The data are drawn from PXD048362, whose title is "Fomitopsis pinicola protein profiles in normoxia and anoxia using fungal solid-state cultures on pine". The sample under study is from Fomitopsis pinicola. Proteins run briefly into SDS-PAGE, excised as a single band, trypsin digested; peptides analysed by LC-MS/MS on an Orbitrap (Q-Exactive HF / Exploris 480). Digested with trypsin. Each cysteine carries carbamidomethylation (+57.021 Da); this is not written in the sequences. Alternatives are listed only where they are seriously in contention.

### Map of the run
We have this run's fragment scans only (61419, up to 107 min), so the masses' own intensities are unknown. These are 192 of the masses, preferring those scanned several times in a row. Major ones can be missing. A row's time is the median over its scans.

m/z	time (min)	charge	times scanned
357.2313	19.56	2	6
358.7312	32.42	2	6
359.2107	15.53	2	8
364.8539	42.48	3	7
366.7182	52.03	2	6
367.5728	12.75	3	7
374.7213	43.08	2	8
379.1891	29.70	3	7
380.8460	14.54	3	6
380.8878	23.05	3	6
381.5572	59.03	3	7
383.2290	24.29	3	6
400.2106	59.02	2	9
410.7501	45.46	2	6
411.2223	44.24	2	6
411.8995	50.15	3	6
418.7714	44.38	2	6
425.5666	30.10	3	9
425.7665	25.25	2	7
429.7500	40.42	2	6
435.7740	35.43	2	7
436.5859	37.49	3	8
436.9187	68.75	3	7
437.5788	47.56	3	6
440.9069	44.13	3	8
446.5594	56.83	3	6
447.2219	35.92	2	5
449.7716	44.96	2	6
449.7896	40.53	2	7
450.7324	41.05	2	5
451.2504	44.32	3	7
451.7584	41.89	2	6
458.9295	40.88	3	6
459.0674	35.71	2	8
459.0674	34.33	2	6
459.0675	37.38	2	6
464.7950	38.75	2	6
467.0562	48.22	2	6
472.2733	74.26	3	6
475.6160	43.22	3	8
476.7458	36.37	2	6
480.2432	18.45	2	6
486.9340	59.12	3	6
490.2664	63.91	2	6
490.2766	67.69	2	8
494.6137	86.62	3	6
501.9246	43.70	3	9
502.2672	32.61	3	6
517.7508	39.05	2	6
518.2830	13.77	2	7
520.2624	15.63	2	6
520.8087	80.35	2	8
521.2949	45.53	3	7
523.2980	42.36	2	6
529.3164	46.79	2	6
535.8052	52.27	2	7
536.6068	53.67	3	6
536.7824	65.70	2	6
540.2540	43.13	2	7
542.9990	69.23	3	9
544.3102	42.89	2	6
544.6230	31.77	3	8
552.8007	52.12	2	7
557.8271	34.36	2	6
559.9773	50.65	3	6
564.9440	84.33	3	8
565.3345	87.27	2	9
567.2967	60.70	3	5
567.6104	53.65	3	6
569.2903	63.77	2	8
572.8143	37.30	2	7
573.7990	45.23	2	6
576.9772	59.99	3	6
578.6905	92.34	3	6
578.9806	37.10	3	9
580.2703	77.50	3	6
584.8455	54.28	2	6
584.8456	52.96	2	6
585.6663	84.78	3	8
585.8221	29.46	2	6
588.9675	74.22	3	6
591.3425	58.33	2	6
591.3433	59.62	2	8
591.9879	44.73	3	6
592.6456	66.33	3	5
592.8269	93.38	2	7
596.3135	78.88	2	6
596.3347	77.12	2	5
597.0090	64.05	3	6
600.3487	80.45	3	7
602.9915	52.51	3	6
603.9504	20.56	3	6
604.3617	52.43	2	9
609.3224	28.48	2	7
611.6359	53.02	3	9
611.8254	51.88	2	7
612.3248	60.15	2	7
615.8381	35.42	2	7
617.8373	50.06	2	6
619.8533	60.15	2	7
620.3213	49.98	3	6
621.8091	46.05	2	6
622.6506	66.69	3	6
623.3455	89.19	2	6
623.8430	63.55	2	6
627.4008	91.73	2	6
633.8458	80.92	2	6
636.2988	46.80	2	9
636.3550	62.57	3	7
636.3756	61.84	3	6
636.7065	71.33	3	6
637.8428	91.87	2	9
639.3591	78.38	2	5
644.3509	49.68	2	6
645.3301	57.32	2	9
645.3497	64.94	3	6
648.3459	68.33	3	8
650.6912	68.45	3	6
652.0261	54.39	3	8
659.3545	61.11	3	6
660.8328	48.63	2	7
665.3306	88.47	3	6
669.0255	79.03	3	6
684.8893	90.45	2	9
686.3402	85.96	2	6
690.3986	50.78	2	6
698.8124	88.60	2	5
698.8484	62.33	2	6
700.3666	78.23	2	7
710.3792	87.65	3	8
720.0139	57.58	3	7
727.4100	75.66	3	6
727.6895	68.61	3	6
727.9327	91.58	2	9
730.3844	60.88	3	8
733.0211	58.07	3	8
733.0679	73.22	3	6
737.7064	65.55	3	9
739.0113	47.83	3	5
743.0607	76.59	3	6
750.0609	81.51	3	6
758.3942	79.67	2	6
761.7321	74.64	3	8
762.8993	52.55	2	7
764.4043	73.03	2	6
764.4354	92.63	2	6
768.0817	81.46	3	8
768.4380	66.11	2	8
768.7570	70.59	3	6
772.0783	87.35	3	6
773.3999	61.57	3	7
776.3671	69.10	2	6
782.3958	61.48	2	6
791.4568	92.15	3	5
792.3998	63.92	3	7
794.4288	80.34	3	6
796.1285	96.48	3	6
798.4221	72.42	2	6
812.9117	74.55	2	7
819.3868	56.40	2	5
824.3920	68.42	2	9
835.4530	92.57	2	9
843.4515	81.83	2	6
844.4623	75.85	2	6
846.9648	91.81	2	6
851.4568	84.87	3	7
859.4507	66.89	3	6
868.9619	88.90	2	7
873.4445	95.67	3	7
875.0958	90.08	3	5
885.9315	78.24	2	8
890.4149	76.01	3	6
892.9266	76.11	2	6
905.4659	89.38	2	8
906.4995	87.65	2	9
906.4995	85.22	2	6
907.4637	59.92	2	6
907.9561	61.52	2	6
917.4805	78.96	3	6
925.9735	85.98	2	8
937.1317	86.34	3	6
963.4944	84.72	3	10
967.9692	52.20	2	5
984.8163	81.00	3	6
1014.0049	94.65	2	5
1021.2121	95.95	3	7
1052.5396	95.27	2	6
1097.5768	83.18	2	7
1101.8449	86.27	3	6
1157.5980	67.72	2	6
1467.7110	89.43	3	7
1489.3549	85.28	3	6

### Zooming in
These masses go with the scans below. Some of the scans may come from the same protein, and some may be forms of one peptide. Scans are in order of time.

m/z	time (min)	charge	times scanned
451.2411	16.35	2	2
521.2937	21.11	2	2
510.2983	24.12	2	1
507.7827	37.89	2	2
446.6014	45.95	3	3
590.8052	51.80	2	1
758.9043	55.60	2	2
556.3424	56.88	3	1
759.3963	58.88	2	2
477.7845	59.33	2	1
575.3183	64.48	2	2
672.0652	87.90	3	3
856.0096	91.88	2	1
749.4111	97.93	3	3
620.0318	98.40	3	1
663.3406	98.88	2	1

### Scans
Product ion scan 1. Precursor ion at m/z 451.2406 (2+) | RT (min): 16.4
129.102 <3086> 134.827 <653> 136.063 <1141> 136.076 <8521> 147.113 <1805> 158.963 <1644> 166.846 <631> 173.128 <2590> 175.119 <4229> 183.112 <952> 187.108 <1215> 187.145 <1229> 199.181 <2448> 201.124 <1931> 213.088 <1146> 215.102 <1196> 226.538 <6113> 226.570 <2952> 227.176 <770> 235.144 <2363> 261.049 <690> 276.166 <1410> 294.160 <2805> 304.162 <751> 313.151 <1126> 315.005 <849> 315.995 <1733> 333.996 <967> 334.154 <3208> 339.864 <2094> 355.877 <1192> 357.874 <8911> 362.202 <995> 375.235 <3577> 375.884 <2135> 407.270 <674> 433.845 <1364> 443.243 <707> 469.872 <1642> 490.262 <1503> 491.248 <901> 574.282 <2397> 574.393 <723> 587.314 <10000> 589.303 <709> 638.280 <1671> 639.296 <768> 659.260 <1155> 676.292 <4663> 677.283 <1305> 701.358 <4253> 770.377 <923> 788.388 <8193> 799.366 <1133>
Putative peptide: ISNPDVTR (prob. 99%)
From: Large ribosomal subunit protein uL4 C-terminal domain-containing protein (FOMPIDRAFT_1023167, S8EEW2, Fomitopsis schrenkii)
Peak assignments:
- 173.128: a2
- 175.119: y1
- 183.112: b2-H2O
- 201.124: b2
- 276.166: y2
- 294.160: y5++
- 375.235: y3
- 490.262: y4
- 587.314: y5
- 701.358: y6
- 770.377: y7-H2O
- 788.388: y7

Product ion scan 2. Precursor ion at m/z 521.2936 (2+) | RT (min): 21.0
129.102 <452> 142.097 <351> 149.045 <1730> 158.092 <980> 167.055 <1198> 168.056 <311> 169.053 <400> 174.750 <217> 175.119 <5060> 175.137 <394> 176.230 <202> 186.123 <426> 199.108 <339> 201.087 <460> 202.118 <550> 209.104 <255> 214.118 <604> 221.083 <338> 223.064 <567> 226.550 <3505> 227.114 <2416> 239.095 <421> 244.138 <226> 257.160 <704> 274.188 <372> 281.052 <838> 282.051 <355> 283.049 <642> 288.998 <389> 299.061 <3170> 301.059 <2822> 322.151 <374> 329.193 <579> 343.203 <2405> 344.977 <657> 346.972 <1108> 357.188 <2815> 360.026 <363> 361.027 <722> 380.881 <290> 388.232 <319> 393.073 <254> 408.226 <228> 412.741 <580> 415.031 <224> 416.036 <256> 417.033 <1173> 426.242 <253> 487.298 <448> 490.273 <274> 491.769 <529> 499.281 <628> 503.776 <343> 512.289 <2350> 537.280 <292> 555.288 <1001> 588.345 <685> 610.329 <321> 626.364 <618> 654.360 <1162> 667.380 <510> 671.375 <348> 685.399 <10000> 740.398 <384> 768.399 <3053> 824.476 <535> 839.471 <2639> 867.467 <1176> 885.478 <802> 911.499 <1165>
Putative peptide: (+42.01)-ASRPTVNVR (prob. 99%)
From: Large ribosomal subunit protein uL4 C-terminal domain-containing protein (FOMPIDRAFT_1023167, S8EEW2, Fomitopsis schrenkii)
Peak assignments:
- 158.092: y1-NH3
- 175.119: y1
- 186.123: int VN-CO
- 199.108: int PT
- 201.087: b2
- 214.118: int VN
- 244.138: int SR
- 257.160: y2-NH3
- 274.188: y2
- 329.193: a3
- 343.203: y6++
- 357.188: b3
- 388.232: y3
- 412.741: y7-NH3++
- 487.298: y4
- 512.289: precursor-H2O++
- 537.280: b5-H2O
- 555.288: b5
- 588.345: y5
- 626.364: a6
- 654.360: b6
- 685.399: y6
- 768.399: b7
- 824.476: y7-NH3
- 839.471: a8
- 867.467: b8
- 911.499: y8-NH3

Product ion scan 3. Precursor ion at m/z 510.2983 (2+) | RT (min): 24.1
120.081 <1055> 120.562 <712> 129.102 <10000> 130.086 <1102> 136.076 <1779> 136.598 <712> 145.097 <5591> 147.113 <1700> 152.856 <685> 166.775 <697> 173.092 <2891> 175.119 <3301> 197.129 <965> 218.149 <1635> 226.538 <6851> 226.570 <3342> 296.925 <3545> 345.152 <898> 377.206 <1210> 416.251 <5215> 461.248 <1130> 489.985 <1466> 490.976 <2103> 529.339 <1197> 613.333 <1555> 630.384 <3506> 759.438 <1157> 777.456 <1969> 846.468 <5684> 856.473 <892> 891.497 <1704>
Putative peptide: KNFTLPTAK (prob. 99%)
From: Large ribosomal subunit protein uL4 C-terminal domain-containing protein (FOMPIDRAFT_1023167, S8EEW2, Fomitopsis schrenkii)
Peak assignments:
- 120.081: imm. F
- 129.102: y1-H2O
- 130.086: y1-NH3
- 147.113: y1
- 218.149: y2
- 416.251: y4
- 529.339: y5
- 630.384: y6
- 759.438: y7-H2O
- 777.456: y7
- 891.497: y8

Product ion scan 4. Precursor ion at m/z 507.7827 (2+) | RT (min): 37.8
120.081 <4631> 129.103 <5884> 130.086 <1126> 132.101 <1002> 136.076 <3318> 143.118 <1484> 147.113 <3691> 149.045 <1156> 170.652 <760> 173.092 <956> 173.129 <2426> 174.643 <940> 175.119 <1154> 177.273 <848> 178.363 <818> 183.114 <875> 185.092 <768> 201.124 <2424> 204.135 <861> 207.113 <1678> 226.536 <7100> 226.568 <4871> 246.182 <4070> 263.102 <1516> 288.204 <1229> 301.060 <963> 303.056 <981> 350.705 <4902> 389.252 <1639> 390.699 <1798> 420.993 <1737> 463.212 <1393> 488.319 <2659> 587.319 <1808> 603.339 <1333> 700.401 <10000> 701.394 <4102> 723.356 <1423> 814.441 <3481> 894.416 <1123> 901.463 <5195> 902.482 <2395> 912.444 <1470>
Against scan 1, this peptide measures about 113.08 Da heavier. Shared peaks include scan 1's b2. Shifted by that mass: that scan's y1 to 288.204 (y2 here), y2 to 389.252 (y3 here), y3 to 488.319 (y4 here), y4 to 603.339 (y5 here), y5 to 700.401 (y6 here).
Putative peptide: ISNPDVTRL (prob. 99%)
From: Large ribosomal subunit protein uL4 C-terminal domain-containing protein (FOMPIDRAFT_1023167, S8EEW2, Fomitopsis schrenkii)
Peak assignments:
- 132.101: y1
- 173.129: a2
- 183.114: b2-H2O
- 201.124: b2
- 288.204: y2
- 350.705: y6++
- 389.252: y3
- 488.319: y4
- 603.339: y5
- 700.401: y6
- 814.441: y7
- 901.463: y8

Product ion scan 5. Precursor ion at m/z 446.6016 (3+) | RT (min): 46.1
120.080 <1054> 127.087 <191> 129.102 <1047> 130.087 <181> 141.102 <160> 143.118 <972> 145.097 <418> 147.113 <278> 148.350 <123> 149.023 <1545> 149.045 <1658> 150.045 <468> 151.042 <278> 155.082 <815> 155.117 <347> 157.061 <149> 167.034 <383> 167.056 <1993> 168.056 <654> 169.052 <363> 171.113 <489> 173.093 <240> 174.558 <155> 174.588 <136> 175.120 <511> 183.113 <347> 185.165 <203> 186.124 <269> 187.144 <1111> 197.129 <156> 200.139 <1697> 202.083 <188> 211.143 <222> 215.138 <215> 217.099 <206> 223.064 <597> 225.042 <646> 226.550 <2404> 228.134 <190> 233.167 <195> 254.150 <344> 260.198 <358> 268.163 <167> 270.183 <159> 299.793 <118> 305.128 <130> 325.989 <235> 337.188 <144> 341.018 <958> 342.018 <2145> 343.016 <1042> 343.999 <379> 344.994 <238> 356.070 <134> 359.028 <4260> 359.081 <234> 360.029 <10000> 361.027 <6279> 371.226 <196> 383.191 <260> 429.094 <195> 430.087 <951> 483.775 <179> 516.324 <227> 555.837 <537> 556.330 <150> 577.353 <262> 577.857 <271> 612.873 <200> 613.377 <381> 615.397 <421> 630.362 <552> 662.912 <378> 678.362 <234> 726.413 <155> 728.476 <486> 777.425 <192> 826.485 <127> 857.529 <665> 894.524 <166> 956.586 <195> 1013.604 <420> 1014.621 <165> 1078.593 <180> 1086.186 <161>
Putative peptide: NLPGVEIVNVKR (prob. 90%)
From: Large ribosomal subunit protein uL4 C-terminal domain-containing protein (FOMPIDRAFT_1023167, S8EEW2, Fomitopsis schrenkii)
Peak assignments:
- 175.120: y1
- 200.139: a2
- 228.134: b2
- 516.324: y4
- 555.837: y10++
- 615.397: y5
- 728.476: y6
- 857.529: y7
- 956.586: y8
- 1013.604: y9

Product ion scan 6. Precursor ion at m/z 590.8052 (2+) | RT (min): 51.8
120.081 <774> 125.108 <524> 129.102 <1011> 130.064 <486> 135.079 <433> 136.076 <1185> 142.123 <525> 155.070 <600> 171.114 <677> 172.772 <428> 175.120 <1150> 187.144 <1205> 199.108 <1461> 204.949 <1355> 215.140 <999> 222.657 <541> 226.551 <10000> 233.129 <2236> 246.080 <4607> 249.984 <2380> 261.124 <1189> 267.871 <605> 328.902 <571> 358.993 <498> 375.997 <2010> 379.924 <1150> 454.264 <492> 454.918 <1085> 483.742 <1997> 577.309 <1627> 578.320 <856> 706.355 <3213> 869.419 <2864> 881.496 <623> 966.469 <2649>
Putative peptide: LTPYEGMTLR (prob. 99%)
From: allantoinase (FOMPIDRAFT_1044069, S8EWD5, Fomitopsis schrenkii)
Peak assignments:
- 136.076: imm. Y
- 175.120: y1
- 187.144: a2
- 215.140: b2
- 483.742: y8++
- 577.309: y5
- 706.355: y6
- 869.419: y7
- 966.469: y8

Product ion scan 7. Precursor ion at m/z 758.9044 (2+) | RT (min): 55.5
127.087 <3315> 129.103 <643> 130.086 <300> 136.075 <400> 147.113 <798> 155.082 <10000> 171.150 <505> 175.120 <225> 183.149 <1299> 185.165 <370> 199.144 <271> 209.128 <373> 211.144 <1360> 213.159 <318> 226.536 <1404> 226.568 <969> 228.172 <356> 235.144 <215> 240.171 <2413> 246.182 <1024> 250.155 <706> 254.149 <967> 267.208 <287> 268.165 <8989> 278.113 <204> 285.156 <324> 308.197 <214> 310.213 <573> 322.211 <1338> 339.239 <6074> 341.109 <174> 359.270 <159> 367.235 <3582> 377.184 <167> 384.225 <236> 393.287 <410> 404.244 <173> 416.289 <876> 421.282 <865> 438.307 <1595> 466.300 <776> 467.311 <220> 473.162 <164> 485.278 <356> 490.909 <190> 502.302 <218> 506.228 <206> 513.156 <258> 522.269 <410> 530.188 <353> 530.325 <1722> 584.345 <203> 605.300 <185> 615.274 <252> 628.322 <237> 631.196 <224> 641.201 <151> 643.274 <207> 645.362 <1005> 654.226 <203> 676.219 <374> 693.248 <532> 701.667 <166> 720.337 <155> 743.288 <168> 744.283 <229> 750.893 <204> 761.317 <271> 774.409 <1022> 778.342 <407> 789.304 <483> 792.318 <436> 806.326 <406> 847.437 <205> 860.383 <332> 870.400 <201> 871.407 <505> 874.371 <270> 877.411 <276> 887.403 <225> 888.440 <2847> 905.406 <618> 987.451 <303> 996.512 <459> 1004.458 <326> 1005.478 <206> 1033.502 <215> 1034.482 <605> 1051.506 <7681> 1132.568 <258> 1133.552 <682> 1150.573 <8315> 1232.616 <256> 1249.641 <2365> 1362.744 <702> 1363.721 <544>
Putative peptide: GPLVVYNEDNGIVK (prob. 99%)
From: Large ribosomal subunit protein uL4 C-terminal domain-containing protein (FOMPIDRAFT_1023167, S8EEW2, Fomitopsis schrenkii)
Peak assignments:
- 127.087: a2
- 129.103: y1-H2O
- 130.086: y1-NH3
- 136.075: imm. Y
- 147.113: y1
- 155.082: b2
- 171.150: int VV-CO
- 183.149: int PL-CO
- 185.165: int LV-CO
- 199.144: int VV
- 211.144: int PL
- 213.159: int LV
- 228.172: y2-H2O
- 240.171: a3
- 246.182: y2
- 250.155: b3-H2O
- 268.165: b3
- 278.113: int YN
- 285.156: int NGI
- 310.213: int PLV
- 339.239: a4
- 359.270: y3
- 367.235: b4
- 377.184: int VYN
- 384.225: int NGIV
- 416.289: y4
- 438.307: a5
- 466.300: b5
- 473.162: int NEDN
- 506.228: int VYNE
- 530.325: y5
- 628.322: y6-NH3
- 645.362: y6
- 774.409: y7
- 871.407: y8-NH3
- 888.440: y8
- 1033.502: y9-H2O
- 1034.482: y9-NH3
- 1051.506: y9
- 1132.568: y10-H2O
- 1133.552: y10-NH3
- 1150.573: y10
- 1232.616: y11-NH3
- 1249.641: y11
- 1362.744: y12

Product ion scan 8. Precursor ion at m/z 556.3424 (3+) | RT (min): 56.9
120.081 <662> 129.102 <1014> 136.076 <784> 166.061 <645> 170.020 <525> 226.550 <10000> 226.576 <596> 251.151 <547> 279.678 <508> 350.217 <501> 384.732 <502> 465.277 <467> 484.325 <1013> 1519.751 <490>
Putative peptide: LHVVHLSAAAALPLVR (prob. 60%)
From: allantoinase (FOMPIDRAFT_1044069, S8EWD5, Fomitopsis schrenkii), if the peptide is right
Peak assignments:
- 251.151: b2
- 350.217: b3
- 384.732: b7-H2O++
- 484.325: y4

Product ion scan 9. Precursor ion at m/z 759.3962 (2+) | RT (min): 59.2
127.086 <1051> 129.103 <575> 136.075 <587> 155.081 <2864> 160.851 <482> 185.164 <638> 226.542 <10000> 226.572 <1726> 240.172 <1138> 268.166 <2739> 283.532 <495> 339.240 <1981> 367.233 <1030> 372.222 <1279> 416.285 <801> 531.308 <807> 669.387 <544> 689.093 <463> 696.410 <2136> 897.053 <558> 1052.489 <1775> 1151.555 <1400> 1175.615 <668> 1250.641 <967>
Relative to scan 7, the neutral mass is about 0.98 Da heavier. Recurring here: scan 7's b2, b3, b4 and y4. Shifted by that mass: that scan's y5 to 531.308, y9 to 1052.489, y10 to 1151.555.
Putative peptide: GPLVVYNEDN(+0.98)GIVK (prob. 85%)
From: Large ribosomal subunit protein uL4 C-terminal domain-containing protein (FOMPIDRAFT_1023167, S8EEW2, Fomitopsis schrenkii)
Peak assignments:
- 127.086: a2
- 129.103: y1-H2O
- 136.075: imm. Y
- 155.081: b2
- 240.172: a3
- 268.166: b3
- 339.240: a4
- 367.233: b4
- 416.285: y4
- 531.308: y5
- 1052.489: y9
- 1151.555: y10

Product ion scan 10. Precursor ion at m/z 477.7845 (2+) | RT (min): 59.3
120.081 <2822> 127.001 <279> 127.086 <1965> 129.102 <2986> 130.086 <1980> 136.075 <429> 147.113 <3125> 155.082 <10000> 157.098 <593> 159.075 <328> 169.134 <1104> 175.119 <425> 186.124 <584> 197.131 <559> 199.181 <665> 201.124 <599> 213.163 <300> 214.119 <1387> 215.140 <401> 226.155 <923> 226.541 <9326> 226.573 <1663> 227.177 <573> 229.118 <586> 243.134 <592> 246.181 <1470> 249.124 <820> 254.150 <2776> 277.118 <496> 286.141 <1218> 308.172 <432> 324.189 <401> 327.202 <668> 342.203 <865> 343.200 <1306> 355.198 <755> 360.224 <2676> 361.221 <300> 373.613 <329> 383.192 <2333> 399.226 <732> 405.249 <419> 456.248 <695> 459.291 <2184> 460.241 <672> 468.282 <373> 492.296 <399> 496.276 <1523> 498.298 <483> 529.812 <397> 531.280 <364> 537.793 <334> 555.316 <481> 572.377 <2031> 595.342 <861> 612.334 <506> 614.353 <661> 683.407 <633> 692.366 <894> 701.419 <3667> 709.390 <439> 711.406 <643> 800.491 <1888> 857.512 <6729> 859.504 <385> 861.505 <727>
Putative peptide: PGVEIVNVK (prob. 99%)
From: Large ribosomal subunit protein uL4 C-terminal domain-containing protein (FOMPIDRAFT_1023167, S8EEW2, Fomitopsis schrenkii)
Peak assignments:
- 127.086: a2
- 129.102: y1-H2O
- 130.086: y1-NH3
- 147.113: y1
- 155.082: b2
- 157.098: int GV
- 186.124: int VN-CO
- 201.124: int VE-CO
- 214.119: int VN
- 215.140: int EI-CO
- 226.155: a3
- 229.118: int VE
- 243.134: int EI
- 246.181: y2
- 254.150: b3
- 286.141: int GVE
- 324.189: int VEI-H2O
- 327.202: int IVN
- 342.203: int VEI
- 343.200: y3-NH3
- 355.198: a4
- 360.224: y3
- 383.192: b4
- 399.226: int GVEI
- 456.248: int EIVN
- 459.291: y4
- 468.282: a5
- 496.276: b5
- 572.377: y5
- 595.342: b6
- 683.407: y6-H2O
- 692.366: b7-NH3
- 701.419: y6
- 709.390: b7
- 800.491: y7
- 857.512: y8

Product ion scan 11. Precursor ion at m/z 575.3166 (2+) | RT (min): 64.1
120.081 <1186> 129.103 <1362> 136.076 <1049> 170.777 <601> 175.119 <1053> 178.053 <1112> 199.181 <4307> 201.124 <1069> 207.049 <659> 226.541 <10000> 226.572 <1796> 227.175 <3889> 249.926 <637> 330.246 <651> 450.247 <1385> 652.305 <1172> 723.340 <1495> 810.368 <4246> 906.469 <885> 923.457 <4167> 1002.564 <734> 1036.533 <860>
Putative peptide: LLLSASDAFGR (prob. 99%)
From: ABC transporter domain-containing protein (FOMPIDRAFT_1030989, S8E2Q7, Fomitopsis schrenkii)
Peak assignments:
- 120.081: imm. F
- 175.119: y1
- 199.181: a2
- 201.124: int LS
- 227.175: b2
- 450.247: y4
- 652.305: y6
- 723.340: y7
- 810.368: y8
- 923.457: y9
- 1036.533: y10

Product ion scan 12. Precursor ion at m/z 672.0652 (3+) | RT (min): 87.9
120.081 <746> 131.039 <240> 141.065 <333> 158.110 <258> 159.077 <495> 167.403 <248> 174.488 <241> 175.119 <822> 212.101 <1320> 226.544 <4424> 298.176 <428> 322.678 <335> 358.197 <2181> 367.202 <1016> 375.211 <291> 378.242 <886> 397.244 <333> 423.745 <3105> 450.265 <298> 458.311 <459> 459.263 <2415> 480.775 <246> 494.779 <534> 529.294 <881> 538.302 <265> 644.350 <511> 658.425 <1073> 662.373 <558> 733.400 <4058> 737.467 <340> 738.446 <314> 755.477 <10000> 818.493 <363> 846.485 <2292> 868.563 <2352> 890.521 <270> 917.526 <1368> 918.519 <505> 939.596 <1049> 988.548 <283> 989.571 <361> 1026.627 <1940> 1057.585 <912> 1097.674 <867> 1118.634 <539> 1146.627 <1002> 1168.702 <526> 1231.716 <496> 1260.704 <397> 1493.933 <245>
Putative peptide: RFATVSALAASALPSLVLAR (prob. 99%)
From: Large ribosomal subunit protein uL4 C-terminal domain-containing protein (FOMPIDRAFT_1023167, S8EEW2, Fomitopsis schrenkii)
Peak assignments:
- 120.081: imm. F
- 141.065: int SA-H2O
- 159.077: int SA
- 175.119: y1
- 298.176: int LPS
- 322.678: b6-H2O++
- 358.197: b7-H2O++
- 367.202: b7++
- 375.211: b3
- 378.242: y7++
- 397.244: int PSLV
- 423.745: b8++
- 450.265: b9-H2O++
- 458.311: y4
- 459.263: b9++
- 494.779: b10++
- 529.294: b11-H2O++
- 538.302: b11++
- 644.350: b6-H2O
- 658.425: y6
- 662.373: b6
- 733.400: b7
- 737.467: y7-H2O
- 738.446: y7-NH3
- 755.477: y7
- 818.493: a8
- 846.485: b8
- 868.563: y8
- 917.526: b9
- 939.596: y9
- 988.548: b10
- 1026.627: y10
- 1057.585: b11-H2O
- 1097.674: y11
- 1118.634: a12
- 1146.627: b12
- 1168.702: y12

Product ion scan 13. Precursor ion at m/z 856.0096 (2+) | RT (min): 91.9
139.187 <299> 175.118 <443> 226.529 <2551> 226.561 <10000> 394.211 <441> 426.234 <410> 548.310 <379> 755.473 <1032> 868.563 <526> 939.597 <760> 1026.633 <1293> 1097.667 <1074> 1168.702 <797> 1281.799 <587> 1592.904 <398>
Compared with scan 12, the neutral mass is about 303.17 Da lighter. The peaks in common include scan 12's y1, y7, y8, y9, y10, y11 and y12.
Putative peptide: ATVSALAASALPSLVLAR (prob. 90%)
From: Large ribosomal subunit protein uL4 C-terminal domain-containing protein (FOMPIDRAFT_1023167, S8EEW2, Fomitopsis schrenkii)
Peak assignments:
- 175.118: y1
- 755.473: y7
- 868.563: y8
- 939.597: y9
- 1026.633: y10
- 1097.667: y11
- 1168.702: y12
- 1281.799: y13

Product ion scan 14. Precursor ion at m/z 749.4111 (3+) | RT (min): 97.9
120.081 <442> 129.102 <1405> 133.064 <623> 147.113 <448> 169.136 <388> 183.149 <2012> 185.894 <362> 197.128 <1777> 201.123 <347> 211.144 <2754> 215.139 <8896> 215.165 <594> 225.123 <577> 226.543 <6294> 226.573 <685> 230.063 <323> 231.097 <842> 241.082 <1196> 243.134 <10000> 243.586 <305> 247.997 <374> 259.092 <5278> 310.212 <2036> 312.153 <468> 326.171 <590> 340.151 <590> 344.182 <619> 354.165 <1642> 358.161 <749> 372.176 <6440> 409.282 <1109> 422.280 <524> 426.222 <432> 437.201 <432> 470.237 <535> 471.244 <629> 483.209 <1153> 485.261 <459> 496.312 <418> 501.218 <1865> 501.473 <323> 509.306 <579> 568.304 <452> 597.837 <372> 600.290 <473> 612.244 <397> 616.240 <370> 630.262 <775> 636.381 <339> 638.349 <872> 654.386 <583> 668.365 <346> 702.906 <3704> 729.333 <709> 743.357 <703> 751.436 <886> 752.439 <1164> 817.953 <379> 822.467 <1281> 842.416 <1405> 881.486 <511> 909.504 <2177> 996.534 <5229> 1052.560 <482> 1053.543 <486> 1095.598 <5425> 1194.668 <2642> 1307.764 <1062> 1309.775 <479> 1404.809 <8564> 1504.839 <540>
Putative peptide: IEEIEEVPLVVSSAIESFKK (prob. 99%)
From: Large ribosomal subunit protein uL4 C-terminal domain-containing protein (FOMPIDRAFT_1023167, S8EEW2, Fomitopsis schrenkii)
Peak assignments:
- 120.081: imm. F
- 129.102: y1-H2O
- 147.113: y1
- 183.149: int PL-CO
- 197.128: int VP
- 211.144: int PL
- 215.139: a2
- 225.123: b2-H2O
- 231.097: int EE-CO
- 241.082: int EE-H2O
- 243.134: b2
- 259.092: int EE
- 310.212: int VPL
- 326.171: int EVP
- 340.151: int EEV-H2O
- 344.182: a3
- 354.165: b3-H2O
- 358.161: int EEV
- 372.176: b3
- 409.282: int VPLV
- 422.280: y3
- 471.244: int IEEV
- 485.261: b4
- 496.312: int PLVVS
- 501.218: int EEIE
- 509.306: y4
- 597.837: y11++
- 638.349: y5
- 654.386: y12++
- 702.906: y13++
- 743.357: b6
- 751.436: y6
- 752.439: y14++
- 822.467: y7
- 842.416: b7
- 881.486: y16++
- 909.504: y8
- 996.534: y9
- 1052.560: b9
- 1095.598: y10
- 1194.668: y11
- 1307.764: y12
- 1404.809: y13

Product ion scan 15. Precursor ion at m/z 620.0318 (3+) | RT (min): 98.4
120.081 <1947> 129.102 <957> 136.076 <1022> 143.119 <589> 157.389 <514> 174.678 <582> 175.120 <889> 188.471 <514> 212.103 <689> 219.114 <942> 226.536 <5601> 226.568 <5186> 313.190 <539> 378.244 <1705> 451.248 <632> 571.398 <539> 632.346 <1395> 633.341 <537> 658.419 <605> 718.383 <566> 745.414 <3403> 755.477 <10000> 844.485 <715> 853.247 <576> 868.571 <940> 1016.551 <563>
Against scan 13, the neutral mass is about 147.07 Da heavier. Recurring here: that scan's y1, y7 and y8.
Putative peptide: FATVSALAASALPSLVLAR (prob. 90%)
From: Large ribosomal subunit protein uL4 C-terminal domain-containing protein (FOMPIDRAFT_1023167, S8EEW2, Fomitopsis schrenkii)
Peak assignments:
- 120.081: imm. F
- 175.120: y1
- 219.114: b2
- 378.244: y7++
- 571.398: y5
- 658.419: y6
- 755.477: y7
- 868.571: y8

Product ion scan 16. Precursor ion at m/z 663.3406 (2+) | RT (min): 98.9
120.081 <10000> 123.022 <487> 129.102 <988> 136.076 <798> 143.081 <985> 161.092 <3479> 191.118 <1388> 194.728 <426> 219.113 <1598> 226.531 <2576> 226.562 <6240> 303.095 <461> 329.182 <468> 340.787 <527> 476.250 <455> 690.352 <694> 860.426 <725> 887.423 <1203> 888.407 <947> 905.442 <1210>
Putative peptide: AAGETFLNTLFAA (prob. 90%)
From: Large ribosomal subunit protein uL4 C-terminal domain-containing protein (FOMPIDRAFT_1023167, S8EEW2, Fomitopsis schrenkii)
Peak assignments:
- 120.081: imm. F
- 143.081: b2
- 161.092: y2
- 191.118: int FA-CO
- 219.113: int FA
- 329.182: int LNT
- 476.250: int TFLN
- 690.352: b7
- 887.423: b9-H2O
- 888.407: b9-NH3
- 905.442: b9

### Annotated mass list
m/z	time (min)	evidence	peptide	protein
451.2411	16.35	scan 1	ISNPDVTR	Large ribosomal subunit protein uL4 C-terminal domain-containing protein (S8EEW2)
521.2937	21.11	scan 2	(+42.01)-ASRPTVNVR	Large ribosomal subunit protein uL4 C-terminal domain-containing protein (S8EEW2)
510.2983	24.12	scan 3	KNFTLPTAK	Large ribosomal subunit protein uL4 C-terminal domain-containing protein (S8EEW2)
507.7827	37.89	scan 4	ISNPDVTRL	Large ribosomal subunit protein uL4 C-terminal domain-containing protein (S8EEW2)
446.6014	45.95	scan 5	NLPGVEIVNVKR	Large ribosomal subunit protein uL4 C-terminal domain-containing protein (S8EEW2)
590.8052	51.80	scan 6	LTPYEGMTLR	allantoinase (S8EWD5)
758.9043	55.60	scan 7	GPLVVYNEDNGIVK	Large ribosomal subunit protein uL4 C-terminal domain-containing protein (S8EEW2)
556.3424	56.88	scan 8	LHVVHLSAAAALPLVR (uncertain)	allantoinase (S8EWD5), if the peptide is right
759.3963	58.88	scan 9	GPLVVYNEDN(+0.98)GIVK	Large ribosomal subunit protein uL4 C-terminal domain-containing protein (S8EEW2)
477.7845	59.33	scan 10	PGVEIVNVK	Large ribosomal subunit protein uL4 C-terminal domain-containing protein (S8EEW2)
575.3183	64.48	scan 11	LLLSASDAFGR	ABC transporter domain-containing protein (S8E2Q7)
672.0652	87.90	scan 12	RFATVSALAASALPSLVLAR	Large ribosomal subunit protein uL4 C-terminal domain-containing protein (S8EEW2)
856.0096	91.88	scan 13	ATVSALAASALPSLVLAR	Large ribosomal subunit protein uL4 C-terminal domain-containing protein (S8EEW2)
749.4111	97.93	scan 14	IEEIEEVPLVVSSAIESFKK	Large ribosomal subunit protein uL4 C-terminal domain-containing protein (S8EEW2)
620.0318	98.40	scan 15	FATVSALAASALPSLVLAR	Large ribosomal subunit protein uL4 C-terminal domain-containing protein (S8EEW2)
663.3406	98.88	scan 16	AAGETFLNTLFAA	Large ribosomal subunit protein uL4 C-terminal domain-containing protein (S8EEW2)

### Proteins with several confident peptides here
- Scans 1, 2, 3, 4, 5, 7, 9, 10, 12, 13, 14, 15 and 16: 12 peptides of Large ribosomal subunit protein uL4 C-terminal domain-containing protein (FOMPIDRAFT_1023167, S8EEW2, Fomitopsis schrenkii). These scans cover residues 2-10, 119-138, 142-161, 204-217, 221-232, 273-290 and 360-372 of its 372 residues.